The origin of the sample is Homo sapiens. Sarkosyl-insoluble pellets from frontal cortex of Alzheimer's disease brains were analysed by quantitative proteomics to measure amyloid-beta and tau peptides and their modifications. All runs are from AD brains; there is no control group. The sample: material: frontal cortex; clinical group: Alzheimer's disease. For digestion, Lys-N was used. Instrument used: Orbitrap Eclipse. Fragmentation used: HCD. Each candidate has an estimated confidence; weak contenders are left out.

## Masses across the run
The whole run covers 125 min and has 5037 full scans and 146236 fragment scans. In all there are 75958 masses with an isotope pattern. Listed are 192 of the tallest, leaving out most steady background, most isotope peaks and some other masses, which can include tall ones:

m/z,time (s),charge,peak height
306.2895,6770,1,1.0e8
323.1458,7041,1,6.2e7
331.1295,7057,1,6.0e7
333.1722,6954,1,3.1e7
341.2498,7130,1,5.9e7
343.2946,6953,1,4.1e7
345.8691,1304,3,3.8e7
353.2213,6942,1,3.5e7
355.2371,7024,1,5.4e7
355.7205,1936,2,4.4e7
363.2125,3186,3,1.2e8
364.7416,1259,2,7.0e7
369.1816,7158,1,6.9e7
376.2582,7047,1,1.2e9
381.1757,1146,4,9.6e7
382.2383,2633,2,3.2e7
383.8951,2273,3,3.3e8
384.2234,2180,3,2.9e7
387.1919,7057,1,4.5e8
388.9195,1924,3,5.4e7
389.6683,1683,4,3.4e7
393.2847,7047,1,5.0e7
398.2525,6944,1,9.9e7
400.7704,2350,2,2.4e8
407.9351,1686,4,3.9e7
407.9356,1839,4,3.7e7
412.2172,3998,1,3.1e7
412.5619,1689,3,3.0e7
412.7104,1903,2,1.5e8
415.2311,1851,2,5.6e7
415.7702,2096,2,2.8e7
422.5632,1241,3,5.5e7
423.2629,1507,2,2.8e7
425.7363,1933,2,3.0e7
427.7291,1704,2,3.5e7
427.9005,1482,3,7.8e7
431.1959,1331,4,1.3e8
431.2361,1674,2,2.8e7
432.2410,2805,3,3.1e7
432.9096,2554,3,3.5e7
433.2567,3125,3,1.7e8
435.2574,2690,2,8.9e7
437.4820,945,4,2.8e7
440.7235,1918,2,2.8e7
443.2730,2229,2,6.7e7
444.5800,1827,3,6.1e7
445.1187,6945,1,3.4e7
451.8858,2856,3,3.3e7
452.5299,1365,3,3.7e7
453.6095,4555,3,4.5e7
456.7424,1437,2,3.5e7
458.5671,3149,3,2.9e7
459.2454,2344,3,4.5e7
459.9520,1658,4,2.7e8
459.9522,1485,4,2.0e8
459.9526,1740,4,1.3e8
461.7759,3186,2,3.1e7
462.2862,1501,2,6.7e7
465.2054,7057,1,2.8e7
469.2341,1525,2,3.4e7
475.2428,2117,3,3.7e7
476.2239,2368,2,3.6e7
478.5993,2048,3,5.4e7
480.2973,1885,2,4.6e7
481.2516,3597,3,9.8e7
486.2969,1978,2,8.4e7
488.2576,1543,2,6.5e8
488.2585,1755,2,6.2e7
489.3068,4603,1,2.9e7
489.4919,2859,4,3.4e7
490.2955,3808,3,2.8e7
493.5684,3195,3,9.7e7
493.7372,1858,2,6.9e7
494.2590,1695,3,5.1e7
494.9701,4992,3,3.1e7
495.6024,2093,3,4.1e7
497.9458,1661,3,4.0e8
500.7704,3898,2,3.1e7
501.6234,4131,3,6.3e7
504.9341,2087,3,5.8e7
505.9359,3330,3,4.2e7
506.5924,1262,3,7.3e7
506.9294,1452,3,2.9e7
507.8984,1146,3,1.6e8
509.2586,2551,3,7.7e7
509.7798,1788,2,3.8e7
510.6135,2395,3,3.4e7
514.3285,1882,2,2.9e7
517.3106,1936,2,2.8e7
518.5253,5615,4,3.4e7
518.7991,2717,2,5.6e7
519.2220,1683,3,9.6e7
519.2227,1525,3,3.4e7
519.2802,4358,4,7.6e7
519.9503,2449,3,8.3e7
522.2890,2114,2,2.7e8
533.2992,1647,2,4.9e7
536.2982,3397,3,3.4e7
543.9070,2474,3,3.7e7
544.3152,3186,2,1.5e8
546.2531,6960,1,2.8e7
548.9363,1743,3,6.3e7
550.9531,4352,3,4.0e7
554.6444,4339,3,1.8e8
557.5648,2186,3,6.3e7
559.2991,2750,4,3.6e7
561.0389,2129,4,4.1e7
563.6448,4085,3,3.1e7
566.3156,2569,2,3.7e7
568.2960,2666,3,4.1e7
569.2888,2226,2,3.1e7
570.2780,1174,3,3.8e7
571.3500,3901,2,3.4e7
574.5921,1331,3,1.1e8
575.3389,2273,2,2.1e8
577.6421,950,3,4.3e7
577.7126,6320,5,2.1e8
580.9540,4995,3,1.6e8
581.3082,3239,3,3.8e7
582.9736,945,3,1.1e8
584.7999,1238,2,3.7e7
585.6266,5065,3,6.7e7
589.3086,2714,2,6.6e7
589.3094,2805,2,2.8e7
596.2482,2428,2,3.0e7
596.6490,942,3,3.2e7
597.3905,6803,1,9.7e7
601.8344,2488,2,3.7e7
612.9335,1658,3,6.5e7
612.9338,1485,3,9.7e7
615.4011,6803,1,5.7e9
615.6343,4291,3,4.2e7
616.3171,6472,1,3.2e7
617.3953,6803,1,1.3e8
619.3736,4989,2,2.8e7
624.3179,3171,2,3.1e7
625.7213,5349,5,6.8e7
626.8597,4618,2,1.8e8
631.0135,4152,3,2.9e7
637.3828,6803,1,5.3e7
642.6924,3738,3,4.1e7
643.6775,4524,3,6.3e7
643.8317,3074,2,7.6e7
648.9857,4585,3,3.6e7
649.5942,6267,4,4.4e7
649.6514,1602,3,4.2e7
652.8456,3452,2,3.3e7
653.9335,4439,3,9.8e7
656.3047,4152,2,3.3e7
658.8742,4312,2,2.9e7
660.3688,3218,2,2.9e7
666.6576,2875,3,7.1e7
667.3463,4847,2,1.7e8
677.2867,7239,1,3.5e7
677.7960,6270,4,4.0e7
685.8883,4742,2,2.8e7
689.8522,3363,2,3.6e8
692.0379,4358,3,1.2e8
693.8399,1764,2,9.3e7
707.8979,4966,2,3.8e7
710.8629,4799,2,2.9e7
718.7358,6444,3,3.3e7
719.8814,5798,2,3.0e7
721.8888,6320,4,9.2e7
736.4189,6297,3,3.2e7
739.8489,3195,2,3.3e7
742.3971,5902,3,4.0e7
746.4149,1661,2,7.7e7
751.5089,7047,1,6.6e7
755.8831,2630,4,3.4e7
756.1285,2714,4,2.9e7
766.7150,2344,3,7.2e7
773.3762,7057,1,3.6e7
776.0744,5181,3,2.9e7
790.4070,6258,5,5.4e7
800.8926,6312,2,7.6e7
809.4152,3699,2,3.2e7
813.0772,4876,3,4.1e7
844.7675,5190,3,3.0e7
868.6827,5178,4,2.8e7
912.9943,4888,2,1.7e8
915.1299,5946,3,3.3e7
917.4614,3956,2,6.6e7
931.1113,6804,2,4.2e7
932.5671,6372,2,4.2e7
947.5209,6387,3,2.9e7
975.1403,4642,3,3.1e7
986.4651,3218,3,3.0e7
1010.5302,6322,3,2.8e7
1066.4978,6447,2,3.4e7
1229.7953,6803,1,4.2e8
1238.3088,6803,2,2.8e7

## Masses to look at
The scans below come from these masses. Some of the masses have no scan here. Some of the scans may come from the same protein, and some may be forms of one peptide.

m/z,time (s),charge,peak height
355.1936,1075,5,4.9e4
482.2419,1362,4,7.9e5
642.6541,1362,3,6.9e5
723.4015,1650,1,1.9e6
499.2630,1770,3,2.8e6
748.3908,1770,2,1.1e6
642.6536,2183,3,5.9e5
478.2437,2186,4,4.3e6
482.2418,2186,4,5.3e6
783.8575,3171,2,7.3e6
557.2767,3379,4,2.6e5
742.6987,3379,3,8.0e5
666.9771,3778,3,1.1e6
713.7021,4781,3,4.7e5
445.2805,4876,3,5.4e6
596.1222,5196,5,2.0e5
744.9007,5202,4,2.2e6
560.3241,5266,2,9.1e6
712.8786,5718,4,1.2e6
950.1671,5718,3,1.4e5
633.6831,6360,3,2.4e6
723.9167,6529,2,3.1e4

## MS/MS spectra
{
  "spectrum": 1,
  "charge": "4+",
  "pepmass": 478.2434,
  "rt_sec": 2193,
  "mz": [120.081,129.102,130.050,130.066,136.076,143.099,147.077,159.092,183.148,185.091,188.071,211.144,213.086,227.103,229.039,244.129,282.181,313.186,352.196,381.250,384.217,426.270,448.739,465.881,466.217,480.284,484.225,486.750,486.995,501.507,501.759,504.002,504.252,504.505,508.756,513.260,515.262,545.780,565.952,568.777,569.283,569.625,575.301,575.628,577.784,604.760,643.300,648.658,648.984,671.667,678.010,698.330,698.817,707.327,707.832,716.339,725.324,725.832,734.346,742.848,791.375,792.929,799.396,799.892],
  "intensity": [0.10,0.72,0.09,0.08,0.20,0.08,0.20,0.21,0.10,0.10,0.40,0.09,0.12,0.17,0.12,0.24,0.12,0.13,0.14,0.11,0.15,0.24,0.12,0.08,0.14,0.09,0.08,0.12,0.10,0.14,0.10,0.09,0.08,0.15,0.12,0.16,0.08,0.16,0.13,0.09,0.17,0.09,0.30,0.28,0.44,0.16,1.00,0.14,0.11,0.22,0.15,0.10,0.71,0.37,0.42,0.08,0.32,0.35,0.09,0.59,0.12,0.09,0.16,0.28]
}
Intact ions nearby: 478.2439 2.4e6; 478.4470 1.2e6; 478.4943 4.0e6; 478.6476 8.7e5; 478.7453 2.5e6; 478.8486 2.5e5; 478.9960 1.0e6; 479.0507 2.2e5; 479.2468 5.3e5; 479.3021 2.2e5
First choice: KSPLAQMEEERREHVA (prob. 0.99)
Matched peaks: int. PLA at 282.181; b3 at 313.186; y6²⁺ at 384.217; b4 at 426.270; y7²⁺ at 448.739; b5-NH3 at 480.284; y8-H2O²⁺ at 504.252; y8²⁺ at 513.260; y9-H2O²⁺ at 568.777; y9²⁺ at 577.784; y10²⁺ at 643.300; y11-H2O²⁺ at 698.330; y11-NH3²⁺ at 698.817; y11²⁺ at 707.327; y11²⁺+i at 707.832; y12²⁺ at 742.848; y13²⁺ at 799.396; y13²⁺+i at 799.892

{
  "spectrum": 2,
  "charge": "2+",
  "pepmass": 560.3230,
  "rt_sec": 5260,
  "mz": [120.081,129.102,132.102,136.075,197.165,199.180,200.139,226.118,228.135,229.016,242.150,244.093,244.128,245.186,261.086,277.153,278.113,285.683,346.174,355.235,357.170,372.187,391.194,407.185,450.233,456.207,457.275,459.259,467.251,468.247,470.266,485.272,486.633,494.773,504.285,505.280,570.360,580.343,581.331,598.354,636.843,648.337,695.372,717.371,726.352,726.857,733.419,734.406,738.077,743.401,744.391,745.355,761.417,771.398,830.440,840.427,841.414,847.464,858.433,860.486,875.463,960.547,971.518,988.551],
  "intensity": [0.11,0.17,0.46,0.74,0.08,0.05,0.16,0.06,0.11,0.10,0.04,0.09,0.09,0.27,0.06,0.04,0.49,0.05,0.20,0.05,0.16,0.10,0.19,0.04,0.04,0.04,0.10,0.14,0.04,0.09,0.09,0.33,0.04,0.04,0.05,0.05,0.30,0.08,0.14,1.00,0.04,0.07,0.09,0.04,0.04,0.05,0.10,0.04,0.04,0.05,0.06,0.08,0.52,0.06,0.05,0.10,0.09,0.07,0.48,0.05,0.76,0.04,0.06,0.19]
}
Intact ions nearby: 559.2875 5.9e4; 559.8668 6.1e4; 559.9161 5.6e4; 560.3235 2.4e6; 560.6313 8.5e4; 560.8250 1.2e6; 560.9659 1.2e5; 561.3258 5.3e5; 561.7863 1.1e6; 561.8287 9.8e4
First choice: KDQLIYNLL (prob. 0.99)
Matched peaks: y1 at 132.102; immonium Y at 136.075; int. NL-CO at 200.139; b2-H2O at 226.118; int. NL at 228.135; int. QL at 242.150; int. DQ at 244.093; b2 at 244.128; y2 at 245.186; int. IY at 277.153; int. YN at 278.113; int. QLI at 355.235; b3 at 372.187; int. IYN at 391.194; a4 at 457.275; b4-NH3 at 468.247; b4 at 485.272; b8²⁺ at 494.773; a5 at 570.360; b5-H2O at 580.343; b5-NH3 at 581.331; b5 at 598.354; a6 at 733.419; b6-H2O at 743.401; b6-NH3 at 744.391; b6 at 761.417; a7 at 847.464; b7-NH3 at 858.433; b7 at 875.463; a8 at 960.547; b8-NH3 at 971.518; b8 at 988.551

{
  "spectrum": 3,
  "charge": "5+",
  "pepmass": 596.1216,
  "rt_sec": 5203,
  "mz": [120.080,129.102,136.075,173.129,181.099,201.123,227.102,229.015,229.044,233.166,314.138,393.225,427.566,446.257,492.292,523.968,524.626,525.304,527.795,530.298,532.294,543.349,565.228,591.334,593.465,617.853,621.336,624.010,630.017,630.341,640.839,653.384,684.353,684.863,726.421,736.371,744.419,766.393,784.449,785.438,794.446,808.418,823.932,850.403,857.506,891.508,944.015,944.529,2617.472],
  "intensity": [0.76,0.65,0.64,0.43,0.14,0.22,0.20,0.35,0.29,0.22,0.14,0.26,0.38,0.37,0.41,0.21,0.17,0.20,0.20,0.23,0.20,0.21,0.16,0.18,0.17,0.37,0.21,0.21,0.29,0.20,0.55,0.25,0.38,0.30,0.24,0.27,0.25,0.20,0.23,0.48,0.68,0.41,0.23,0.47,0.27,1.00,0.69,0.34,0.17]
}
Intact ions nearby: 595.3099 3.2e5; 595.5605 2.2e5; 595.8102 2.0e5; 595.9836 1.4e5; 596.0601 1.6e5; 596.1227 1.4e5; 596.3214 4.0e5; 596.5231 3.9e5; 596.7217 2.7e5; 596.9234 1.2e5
First choice: KSTLINSLFLTDLYSPEYPGPSHRIK (prob. 0.90)
Matched peaks: immonium F at 120.080; y1-H2O at 129.102; immonium Y at 136.075; y11³⁺ at 427.566; y8²⁺ at 446.257; y9²⁺ at 527.795; b5 at 543.349; int. PSHRI at 591.334; y11²⁺ at 640.839; y12²⁺ at 684.353; b7-H2O at 726.421; b7 at 744.419; b8 at 857.506; y8 at 891.508

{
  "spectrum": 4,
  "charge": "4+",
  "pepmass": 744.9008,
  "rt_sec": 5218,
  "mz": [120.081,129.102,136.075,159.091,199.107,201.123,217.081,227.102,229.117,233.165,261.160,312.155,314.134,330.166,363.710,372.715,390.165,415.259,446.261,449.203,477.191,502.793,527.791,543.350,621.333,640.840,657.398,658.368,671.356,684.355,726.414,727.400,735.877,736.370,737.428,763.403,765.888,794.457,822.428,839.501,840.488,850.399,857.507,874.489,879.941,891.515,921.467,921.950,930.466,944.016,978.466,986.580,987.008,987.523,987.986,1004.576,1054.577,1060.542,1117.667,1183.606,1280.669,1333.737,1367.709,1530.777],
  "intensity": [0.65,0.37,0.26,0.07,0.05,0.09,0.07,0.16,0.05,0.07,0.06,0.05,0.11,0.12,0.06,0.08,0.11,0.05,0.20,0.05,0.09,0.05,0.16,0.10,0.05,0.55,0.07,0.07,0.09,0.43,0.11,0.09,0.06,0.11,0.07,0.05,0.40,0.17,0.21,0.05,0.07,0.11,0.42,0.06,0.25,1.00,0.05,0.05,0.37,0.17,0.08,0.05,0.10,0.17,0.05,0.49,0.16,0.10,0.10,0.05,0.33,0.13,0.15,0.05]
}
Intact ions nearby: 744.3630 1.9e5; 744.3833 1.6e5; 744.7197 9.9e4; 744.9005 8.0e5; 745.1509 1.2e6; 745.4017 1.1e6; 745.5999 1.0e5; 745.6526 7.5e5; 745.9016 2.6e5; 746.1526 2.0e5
The same neutral mass as scan 3, at another charge and at about the same time. Recurring here: scan 3's b5, b8, y8, y8²⁺, y9²⁺, y11²⁺ and y12²⁺.
First choice: KSTLINSLFLTDLYSPEYPGPSHRIK (prob. 0.99)
Matched peaks: immonium F at 120.081; y1-H2O at 129.102; immonium Y at 136.075; b2-NH3 at 199.107; int. SL at 201.123; int. TD at 217.081; int. PE at 227.102; int. DL at 229.117; int. LF-CO at 233.165; int. LF at 261.160; int. LTD-H2O at 312.155; int. SPE at 314.134; int. LTD at 330.166; b7-H2O²⁺ at 363.710; b7²⁺ at 372.715; int. PEY at 390.165; y8²⁺ at 446.261; b9²⁺ at 502.793; y9²⁺ at 527.791; b5 at 543.350; y11²⁺ at 640.840; b6 at 657.398; b12-H2O²⁺ at 658.368; y12²⁺ at 684.355; b7-H2O at 726.414; b7-NH3 at 727.400; y13²⁺ at 765.888; y7 at 794.457; y14²⁺ at 822.428; b8-H2O at 839.501; b8-NH3 at 840.488; b8 at 857.507; y8-NH3 at 874.489; y15²⁺ at 879.941; y8 at 891.515; y16-H2O²⁺ at 921.467; y16-NH3²⁺ at 921.950; y16²⁺ at 930.466; y17²⁺ at 987.008; b9 at 1004.576; y9 at 1054.577; y18²⁺ at 1060.542; b10 at 1117.667; y10 at 1183.606; y11 at 1280.669; b12 at 1333.737; y12 at 1367.709; y13 at 1530.777

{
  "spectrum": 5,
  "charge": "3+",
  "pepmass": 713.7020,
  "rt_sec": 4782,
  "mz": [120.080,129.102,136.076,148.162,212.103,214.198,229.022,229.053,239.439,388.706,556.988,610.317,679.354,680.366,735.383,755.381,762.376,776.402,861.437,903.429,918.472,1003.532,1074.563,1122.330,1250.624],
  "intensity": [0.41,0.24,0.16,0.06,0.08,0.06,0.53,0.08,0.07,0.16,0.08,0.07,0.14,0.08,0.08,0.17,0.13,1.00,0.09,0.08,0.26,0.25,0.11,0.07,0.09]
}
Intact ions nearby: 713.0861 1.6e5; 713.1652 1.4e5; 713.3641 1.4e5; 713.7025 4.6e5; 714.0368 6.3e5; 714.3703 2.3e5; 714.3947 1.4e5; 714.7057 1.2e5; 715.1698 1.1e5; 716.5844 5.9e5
First choice: KNLE[+57.0215]GYVGFANLPNQVYR (prob. 0.30)
Matched peaks: immonium F at 120.080; immonium Y at 136.076; int. PN at 212.103; y6²⁺ at 388.706; y5 at 679.354; b6 at 762.376; y6 at 776.402; b7 at 861.437; b8 at 918.472; y8 at 1003.532; y9 at 1074.563; b11 at 1250.624

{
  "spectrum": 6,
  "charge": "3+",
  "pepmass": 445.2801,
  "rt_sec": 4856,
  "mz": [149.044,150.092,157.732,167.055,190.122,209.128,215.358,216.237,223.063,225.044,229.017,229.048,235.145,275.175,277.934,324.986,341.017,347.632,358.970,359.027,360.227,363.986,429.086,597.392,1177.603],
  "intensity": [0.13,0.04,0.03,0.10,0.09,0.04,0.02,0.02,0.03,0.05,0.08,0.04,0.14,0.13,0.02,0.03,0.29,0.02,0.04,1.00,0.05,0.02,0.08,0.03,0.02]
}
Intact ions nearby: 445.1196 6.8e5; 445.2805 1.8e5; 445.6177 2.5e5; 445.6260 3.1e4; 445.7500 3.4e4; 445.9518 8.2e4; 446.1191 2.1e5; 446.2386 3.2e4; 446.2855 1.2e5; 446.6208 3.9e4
First choice: no peptide assigned

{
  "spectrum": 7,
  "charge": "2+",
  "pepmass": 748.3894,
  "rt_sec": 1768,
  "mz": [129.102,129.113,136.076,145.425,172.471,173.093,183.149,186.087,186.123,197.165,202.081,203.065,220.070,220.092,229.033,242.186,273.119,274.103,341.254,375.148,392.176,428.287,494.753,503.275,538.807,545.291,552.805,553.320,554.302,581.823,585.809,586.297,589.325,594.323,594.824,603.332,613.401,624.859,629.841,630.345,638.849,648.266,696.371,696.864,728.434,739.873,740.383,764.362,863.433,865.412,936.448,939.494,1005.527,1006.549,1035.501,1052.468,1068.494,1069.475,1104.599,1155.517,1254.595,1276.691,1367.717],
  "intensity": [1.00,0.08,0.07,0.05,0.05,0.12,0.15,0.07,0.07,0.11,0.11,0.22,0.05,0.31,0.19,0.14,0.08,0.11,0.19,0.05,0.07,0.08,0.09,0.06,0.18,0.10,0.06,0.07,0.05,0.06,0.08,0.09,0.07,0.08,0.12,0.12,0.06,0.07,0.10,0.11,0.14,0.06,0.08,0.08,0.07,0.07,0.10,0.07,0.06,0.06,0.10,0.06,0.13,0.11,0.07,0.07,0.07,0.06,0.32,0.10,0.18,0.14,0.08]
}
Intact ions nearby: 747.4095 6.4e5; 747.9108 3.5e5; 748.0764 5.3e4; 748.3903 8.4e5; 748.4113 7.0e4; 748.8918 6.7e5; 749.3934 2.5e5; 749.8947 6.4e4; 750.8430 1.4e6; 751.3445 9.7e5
First choice: KIVSGKDYNVTANS (prob. 0.99)
Matched peaks: immonium Y at 136.076; int. TA at 173.093; int. AN at 186.087; int. GK at 186.123; y2-H2O at 202.081; y2-NH3 at 203.065; y2 at 220.092; b2 at 242.186; y3-H2O at 273.119; y3-NH3 at 274.103; b3 at 341.254; y4-NH3 at 375.148; y4 at 392.176; b4 at 428.287; b9-NH3²⁺ at 494.753; b9²⁺ at 503.275; b10²⁺ at 552.805; b11-H2O²⁺ at 594.323; b11-NH3²⁺ at 594.824; b11²⁺ at 603.332; b6 at 613.401; b12-H2O²⁺ at 629.841; b12-H2O²⁺+i at 630.345; b12²⁺ at 638.849; b7 at 728.434; precursor-NH3²⁺ at 739.873; b9 at 1005.527; y10 at 1068.494; b10 at 1104.599; y11 at 1155.517; y12 at 1254.595; b12 at 1276.691

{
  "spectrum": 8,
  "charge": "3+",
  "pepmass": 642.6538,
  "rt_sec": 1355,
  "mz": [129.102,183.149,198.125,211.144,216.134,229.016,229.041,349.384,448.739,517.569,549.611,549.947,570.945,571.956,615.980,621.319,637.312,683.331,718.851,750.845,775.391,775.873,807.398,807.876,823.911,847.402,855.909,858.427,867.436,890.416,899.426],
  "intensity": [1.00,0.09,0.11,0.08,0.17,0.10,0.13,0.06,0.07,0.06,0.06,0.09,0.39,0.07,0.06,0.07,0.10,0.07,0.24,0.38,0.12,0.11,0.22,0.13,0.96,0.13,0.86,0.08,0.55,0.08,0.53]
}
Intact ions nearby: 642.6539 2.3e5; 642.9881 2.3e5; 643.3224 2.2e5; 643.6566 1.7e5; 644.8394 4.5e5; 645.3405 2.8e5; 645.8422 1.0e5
Against scan 1, the neutral mass is about 16.00 Da heavier. Recurring here: scan 1's y7²⁺. Moved by the same mass, divided by the ion's charge: that scan's y12²⁺ to 750.845, y13²⁺ to 807.398.
First choice: KSPLAQM[+15.9949]EEERREHVA (prob. 0.90)
Matched peaks: b2-H2O at 198.125; b2 at 216.134; y7²⁺ at 448.739; y14³⁺ at 570.945; precursor-CH4SO³⁺ at 621.319; y12-CH4SO²⁺ at 718.851; y12²⁺ at 750.845; y13-CH4SO²⁺ at 775.391; y13²⁺ at 807.398; y14-CH4SO²⁺ at 823.911; y14-NH3²⁺ at 847.402; y14²⁺ at 855.909; y15-CH4SO²⁺ at 867.436; y15-H2O²⁺ at 890.416; y15²⁺ at 899.426

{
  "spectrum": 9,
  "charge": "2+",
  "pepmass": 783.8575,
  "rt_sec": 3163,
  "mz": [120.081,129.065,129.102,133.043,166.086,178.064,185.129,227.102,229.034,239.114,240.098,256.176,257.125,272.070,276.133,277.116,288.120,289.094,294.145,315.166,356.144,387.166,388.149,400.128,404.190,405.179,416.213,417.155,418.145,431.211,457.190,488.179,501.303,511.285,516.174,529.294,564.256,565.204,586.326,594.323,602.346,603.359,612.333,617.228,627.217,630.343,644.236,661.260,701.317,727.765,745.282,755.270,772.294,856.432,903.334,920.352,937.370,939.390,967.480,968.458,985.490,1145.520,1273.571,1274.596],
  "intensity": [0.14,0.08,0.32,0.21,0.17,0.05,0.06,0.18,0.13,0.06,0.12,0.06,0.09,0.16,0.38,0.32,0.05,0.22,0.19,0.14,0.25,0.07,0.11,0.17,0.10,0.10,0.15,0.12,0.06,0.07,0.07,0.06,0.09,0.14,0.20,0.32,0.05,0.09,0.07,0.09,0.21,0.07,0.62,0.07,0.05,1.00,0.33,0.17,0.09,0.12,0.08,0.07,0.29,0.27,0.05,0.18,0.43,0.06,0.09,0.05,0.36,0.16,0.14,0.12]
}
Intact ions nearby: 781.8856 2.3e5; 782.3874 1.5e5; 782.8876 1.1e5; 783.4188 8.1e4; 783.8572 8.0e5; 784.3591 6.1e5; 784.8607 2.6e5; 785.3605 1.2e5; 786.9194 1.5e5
First choice: KADTLTPEEC[+57.0215]QQF (prob. 0.99)
Matched peaks: immonium F at 120.081; immonium C(cam) at 133.043; y1 at 166.086; int. PE at 227.102; int. QQ at 257.125; y2-H2O at 276.133; y2-NH3 at 277.116; int. ADT at 288.120; int. C[+57.0215]Q at 289.094; y2 at 294.145; b3 at 315.166; int. PEE at 356.144; y3-H2O at 404.190; y3-NH3 at 405.179; b4 at 416.213; int. C[+57.0215]QQ at 417.155; int. DTLT at 431.211; int. TPEE at 457.190; a5 at 501.303; b5-H2O at 511.285; int. PEEC[+57.0215] at 516.174; b5 at 529.294; b10-H2O²⁺ at 564.256; y4-NH3 at 565.204; a6 at 602.346; b6-H2O at 612.333; b6 at 630.343; int. PEEC[+57.0215]Q at 644.236; b12²⁺ at 701.317; int. PEEC[+57.0215]QQ at 772.294; b8 at 856.432; y7-NH3 at 920.352; y7 at 937.370; b9-H2O at 967.480; b9-NH3 at 968.458; b9 at 985.490; b10 at 1145.520; b11 at 1273.571

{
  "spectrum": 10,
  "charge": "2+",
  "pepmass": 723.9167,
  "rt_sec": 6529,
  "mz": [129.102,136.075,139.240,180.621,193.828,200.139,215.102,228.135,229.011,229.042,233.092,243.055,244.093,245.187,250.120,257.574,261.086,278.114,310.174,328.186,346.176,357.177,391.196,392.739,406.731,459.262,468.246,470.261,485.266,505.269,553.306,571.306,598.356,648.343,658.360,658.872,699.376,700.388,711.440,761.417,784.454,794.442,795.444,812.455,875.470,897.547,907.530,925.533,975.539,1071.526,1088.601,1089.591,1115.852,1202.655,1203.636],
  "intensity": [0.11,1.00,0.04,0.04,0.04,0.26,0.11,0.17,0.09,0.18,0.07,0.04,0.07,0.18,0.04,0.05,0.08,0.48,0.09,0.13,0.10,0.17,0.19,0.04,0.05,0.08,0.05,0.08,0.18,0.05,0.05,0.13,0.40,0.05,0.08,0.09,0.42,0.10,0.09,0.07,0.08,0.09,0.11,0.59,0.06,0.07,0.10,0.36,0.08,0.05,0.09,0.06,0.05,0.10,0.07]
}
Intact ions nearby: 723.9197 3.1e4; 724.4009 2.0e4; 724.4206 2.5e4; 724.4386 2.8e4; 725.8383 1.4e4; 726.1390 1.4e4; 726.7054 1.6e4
Relative to scan 2, the neutral mass is about 327.19 Da heavier. Shared peaks include that scan's y2. Shifted by that mass: that scan's b2 to 571.306 (b5 here), b3 to 699.376 (b6 here), b4 to 812.455 (b7 here), b5 to 925.533 (b8 here), b6 to 1088.601 (b9 here).
First choice: [+42.0106]-ATLKDQLIYNLL (prob. 0.90)
Matched peaks: immonium Y at 136.075; int. NL-CO at 200.139; b2 at 215.102; int. NL at 228.135; int. DQ at 244.093; y2 at 245.187; int. YN-CO at 250.120; int. YN at 278.114; b3-H2O at 310.174; b3 at 328.186; int. DQL at 357.177; int. IYN at 391.196; b7²⁺ at 406.731; int. DQLI at 470.261; y4-NH3 at 505.269; b5-H2O at 553.306; b5 at 571.306; b11²⁺ at 658.360; y11-NH3²⁺ at 658.872; b6 at 699.376; a7 at 784.454; b7-H2O at 794.442; b7 at 812.455; a8 at 897.547; b8-H2O at 907.530; b8 at 925.533; b9 at 1088.601; b10 at 1202.655

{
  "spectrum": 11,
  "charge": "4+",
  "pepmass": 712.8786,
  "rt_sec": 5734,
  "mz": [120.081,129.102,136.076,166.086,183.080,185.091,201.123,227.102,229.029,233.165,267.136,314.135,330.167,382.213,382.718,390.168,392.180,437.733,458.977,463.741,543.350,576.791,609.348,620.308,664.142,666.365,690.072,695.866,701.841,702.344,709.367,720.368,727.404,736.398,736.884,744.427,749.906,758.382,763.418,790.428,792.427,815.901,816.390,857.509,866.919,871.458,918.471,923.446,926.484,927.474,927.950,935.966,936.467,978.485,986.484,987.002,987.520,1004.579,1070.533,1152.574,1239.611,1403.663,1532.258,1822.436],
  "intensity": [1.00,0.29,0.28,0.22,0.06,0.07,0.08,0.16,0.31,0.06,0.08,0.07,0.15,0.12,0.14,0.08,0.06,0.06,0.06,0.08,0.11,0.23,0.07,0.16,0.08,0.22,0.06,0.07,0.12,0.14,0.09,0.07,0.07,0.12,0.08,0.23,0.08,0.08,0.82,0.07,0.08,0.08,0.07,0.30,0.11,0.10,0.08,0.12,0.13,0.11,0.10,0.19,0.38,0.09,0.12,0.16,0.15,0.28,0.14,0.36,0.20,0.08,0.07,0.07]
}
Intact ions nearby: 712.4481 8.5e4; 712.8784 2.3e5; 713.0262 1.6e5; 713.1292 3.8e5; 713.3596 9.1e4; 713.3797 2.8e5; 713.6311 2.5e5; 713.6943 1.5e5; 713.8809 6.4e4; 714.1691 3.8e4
Compared with scan 3, this peptide measures about 128.09 Da lighter. The peaks in common include that scan's b5, b7 and b8. Moved by the same mass, divided by the ion's charge: that scan's y8 to 763.418 (y7 here), y8²⁺ to 382.213 (y7²⁺ here), y9²⁺ to 463.741 (y8²⁺ here), y11²⁺ to 576.791 (y10²⁺ here), y12²⁺ to 620.308 (y11²⁺ here).
First choice: KSTLINSLFLTDLYSPEYPGPSHRI (prob. 0.99)
Matched peaks: immonium F at 120.081; immonium Y at 136.076; int. SP at 185.091; int. SL at 201.123; int. PE at 227.102; int. SPE at 314.135; int. LTD at 330.167; y7²⁺ at 382.213; int. PEY at 390.168; int. DLY at 392.180; y8²⁺ at 463.741; b5 at 543.350; y10²⁺ at 576.791; y5 at 609.348; y11²⁺ at 620.308; y6 at 666.365; y12²⁺ at 701.841; y12²⁺+i at 702.344; b7-NH3 at 727.404; b7 at 744.427; y13²⁺ at 758.382; y7 at 763.418; y14²⁺ at 815.901; b8 at 857.509; y8 at 926.484; b9 at 1004.579; y10 at 1152.574; y11 at 1239.611

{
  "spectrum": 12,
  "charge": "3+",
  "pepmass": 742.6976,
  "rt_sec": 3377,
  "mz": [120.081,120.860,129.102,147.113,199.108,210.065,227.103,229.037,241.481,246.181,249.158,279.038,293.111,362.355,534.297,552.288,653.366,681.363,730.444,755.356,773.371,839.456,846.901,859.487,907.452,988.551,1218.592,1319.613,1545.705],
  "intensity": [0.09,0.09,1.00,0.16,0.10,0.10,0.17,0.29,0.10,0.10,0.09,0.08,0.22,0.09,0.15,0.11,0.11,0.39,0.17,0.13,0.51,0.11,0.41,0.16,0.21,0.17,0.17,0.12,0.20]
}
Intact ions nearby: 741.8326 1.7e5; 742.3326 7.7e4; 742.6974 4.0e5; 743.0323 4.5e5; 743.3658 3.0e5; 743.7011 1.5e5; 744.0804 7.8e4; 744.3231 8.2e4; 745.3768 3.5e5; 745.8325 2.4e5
First choice: KIYEFPETDDEEENKLVK (prob. 0.99)
Matched peaks: immonium F at 120.081; y1-H2O at 129.102; y1 at 147.113; int. PE-CO at 199.108; int. PE at 227.103; y2 at 246.181; int. YE at 293.111; b4 at 534.297; y9²⁺ at 552.288; a5 at 653.366; b5 at 681.363; y6 at 730.444; y13²⁺ at 773.371; y14²⁺ at 846.901; y7 at 859.487; b7 at 907.452; y8 at 988.551; y10 at 1218.592; y11 at 1319.613; y13 at 1545.705

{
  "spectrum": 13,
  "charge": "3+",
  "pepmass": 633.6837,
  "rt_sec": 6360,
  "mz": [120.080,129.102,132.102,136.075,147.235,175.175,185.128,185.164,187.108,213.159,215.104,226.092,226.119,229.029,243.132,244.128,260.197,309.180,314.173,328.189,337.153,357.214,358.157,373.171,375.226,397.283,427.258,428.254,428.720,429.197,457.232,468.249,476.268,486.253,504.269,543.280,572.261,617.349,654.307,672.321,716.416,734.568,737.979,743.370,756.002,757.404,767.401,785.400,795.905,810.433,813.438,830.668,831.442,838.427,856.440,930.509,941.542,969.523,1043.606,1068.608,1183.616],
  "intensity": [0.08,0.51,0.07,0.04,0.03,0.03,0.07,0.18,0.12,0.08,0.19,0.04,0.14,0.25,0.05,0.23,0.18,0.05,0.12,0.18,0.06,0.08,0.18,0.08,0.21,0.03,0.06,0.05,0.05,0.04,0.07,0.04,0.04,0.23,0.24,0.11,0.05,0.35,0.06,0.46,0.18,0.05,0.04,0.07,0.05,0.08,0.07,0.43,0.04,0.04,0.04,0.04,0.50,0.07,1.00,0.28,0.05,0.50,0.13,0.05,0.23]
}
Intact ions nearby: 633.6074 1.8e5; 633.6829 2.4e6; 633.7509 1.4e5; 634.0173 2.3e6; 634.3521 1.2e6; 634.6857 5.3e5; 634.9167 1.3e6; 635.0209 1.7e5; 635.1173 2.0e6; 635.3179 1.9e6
First choice: KDLADELALVDVIEDKL (prob. 0.99)
Matched peaks: y1 at 132.102; int. LA at 185.128; int. LV-CO at 185.164; int. VD-CO at 187.108; int. LV at 213.159; int. VD at 215.104; b2-H2O at 226.119; int. EL at 243.132; b2 at 244.128; y2 at 260.197; y5²⁺ at 309.180; int. ELA at 314.173; int. LVD at 328.189; b3 at 357.214; int. EDK at 373.171; y3 at 375.226; int. LALV at 397.283; int. ELAL at 427.258; b4 at 428.254; b8²⁺ at 428.720; int. LADE at 429.197; int. DVIE at 457.232; b9-H2O²⁺ at 476.268; y4-H2O at 486.253; y4 at 504.269; b5 at 543.280; y5 at 617.349; b6-H2O at 654.307; b6 at 672.321; y6 at 716.416; a7 at 757.404; b7-H2O at 767.401; b7 at 785.400; y7-H2O at 813.438; y7 at 831.442; b8-H2O at 838.427; b8 at 856.440; y8 at 930.509; b9 at 969.523; y9 at 1043.606; b10 at 1068.608; b11 at 1183.616

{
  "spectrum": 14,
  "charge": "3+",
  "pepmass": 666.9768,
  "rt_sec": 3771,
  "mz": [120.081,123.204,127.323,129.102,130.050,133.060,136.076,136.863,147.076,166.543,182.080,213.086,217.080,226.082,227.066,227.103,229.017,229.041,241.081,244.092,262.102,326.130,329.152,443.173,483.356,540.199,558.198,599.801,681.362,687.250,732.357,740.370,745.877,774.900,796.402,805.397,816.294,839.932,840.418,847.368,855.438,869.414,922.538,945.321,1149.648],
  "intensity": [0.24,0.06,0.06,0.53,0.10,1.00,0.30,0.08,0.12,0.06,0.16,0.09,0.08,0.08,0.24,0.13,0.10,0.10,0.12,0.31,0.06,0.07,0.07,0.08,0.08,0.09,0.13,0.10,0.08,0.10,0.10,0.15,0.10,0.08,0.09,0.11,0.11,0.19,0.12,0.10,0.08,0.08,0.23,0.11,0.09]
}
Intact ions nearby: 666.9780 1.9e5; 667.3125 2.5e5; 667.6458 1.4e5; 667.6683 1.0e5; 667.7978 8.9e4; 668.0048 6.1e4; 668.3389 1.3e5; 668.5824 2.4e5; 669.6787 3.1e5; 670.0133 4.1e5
First choice: KIKIYEFPETDDEEEN (prob. 0.90)
Matched peaks: immonium F at 120.081; y1 at 133.060; immonium Y at 136.076; y2-H2O at 244.092; y2 at 262.102; int. PETD at 443.173; b4 at 483.356; b12²⁺ at 740.370; b14²⁺ at 869.414; b7 at 922.538

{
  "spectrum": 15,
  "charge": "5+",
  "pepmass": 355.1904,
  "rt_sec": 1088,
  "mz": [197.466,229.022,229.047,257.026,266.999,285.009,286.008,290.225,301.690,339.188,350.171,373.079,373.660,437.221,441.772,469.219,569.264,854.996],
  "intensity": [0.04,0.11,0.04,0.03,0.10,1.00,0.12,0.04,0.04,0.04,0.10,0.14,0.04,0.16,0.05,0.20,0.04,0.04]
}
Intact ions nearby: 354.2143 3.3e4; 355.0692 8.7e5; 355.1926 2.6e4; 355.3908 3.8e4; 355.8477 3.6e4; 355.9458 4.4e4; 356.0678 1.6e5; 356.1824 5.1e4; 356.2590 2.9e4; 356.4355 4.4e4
First choice: no reliable match

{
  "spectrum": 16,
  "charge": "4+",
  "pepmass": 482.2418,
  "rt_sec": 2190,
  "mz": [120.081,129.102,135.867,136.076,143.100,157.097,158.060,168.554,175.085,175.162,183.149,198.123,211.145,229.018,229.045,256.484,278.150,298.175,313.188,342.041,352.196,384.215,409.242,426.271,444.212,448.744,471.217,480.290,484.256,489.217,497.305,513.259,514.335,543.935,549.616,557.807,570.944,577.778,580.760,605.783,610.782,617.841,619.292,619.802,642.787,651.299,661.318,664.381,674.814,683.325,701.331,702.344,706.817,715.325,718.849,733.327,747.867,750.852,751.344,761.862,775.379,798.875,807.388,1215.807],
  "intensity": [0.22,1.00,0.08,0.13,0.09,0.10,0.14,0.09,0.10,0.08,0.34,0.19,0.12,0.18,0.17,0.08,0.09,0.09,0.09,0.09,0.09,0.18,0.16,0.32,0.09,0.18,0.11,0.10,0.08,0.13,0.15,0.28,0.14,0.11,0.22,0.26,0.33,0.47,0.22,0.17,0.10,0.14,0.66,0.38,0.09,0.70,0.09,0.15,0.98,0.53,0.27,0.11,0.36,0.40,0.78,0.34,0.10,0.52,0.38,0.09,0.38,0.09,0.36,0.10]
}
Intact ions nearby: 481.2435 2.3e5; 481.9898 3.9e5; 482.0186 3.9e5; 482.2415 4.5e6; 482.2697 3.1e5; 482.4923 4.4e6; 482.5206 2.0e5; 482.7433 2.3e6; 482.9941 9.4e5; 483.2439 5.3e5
The same neutral mass as scan 8, at another charge, but 14 min later. Recurring here: that scan's y7²⁺, y12²⁺, y13²⁺ and y14³⁺.
First choice: KSPLAQM[+15.9949]EEERREHVA (prob. 0.99)
Matched peaks: b3²⁺ at 157.097; b2-H2O at 198.123; y6³⁺ at 256.484; int. SPL at 298.175; b3 at 313.188; y6²⁺ at 384.215; b4-NH3 at 409.242; b4 at 426.271; y7²⁺ at 448.744; b5-NH3 at 480.290; b5 at 497.305; y8²⁺ at 513.259; y14³⁺ at 570.944; y9²⁺ at 577.778; y10-NH3²⁺ at 642.787; y10²⁺ at 651.299; y11-CH4SO²⁺ at 683.325; y11-NH3²⁺ at 706.817; y11²⁺ at 715.325; y12-CH4SO²⁺ at 718.849; y12²⁺ at 750.852; y13-NH3²⁺ at 798.875; y13²⁺ at 807.388

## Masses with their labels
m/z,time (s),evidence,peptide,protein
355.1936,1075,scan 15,unassigned,-
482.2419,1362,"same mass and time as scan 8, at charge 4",KSPLAQM[+15.9949]EEERREHVA,SEPTIN7
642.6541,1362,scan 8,KSPLAQM[+15.9949]EEERREHVA,SEPTIN7
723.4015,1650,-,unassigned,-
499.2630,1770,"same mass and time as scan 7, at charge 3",KIVSGKDYNVTANS,LDHA
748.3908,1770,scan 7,KIVSGKDYNVTANS,LDHA
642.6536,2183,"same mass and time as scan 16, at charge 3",KSPLAQM[+15.9949]EEERREHVA,SEPTIN7
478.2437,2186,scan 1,KSPLAQMEEERREHVA,SEPTIN7
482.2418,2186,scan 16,KSPLAQM[+15.9949]EEERREHVA,SEPTIN7
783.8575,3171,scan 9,KADTLTPEEC[+57.0215]QQF,SEPTIN7
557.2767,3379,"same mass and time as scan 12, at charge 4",KIYEFPETDDEEENKLVK,SEPTIN7
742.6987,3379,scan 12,KIYEFPETDDEEENKLVK,SEPTIN7
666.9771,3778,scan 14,KIKIYEFPETDDEEEN,SEPTIN7
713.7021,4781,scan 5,KNLE[+57.0215]GYVGFANLPNQVYR (only a guess),"SEPTIN7, if the peptide is right"
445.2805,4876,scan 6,unassigned,-
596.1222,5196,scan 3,KSTLINSLFLTDLYSPEYPGPSHRIK,SEPTIN7
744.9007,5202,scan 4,KSTLINSLFLTDLYSPEYPGPSHRIK,SEPTIN7
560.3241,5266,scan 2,KDQLIYNLL,LDHA
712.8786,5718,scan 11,KSTLINSLFLTDLYSPEYPGPSHRI,SEPTIN7
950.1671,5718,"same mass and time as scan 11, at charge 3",KSTLINSLFLTDLYSPEYPGPSHRI,SEPTIN7
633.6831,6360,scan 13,KDLADELALVDVIEDKL,LDHA
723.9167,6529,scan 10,[+42.0106]-ATLKDQLIYNLL,LDHA

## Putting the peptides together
- Scans 1, 3, 4, 8, 9, 11, 12, 14 and 16: 6 peptides of Septin-7 (SEPTIN7, Q16181). These scans cover residues 63-88, 195-207, 219-238 and 333-348 of its 437 residues. Scan 5 may belong here too.
- Scans 2, 7, 10 and 13: 4 peptides of L-lactate dehydrogenase A chain (LDHA, P00338). These scans cover residues 2-13, 42-58 and 76-89 of its 332 residues.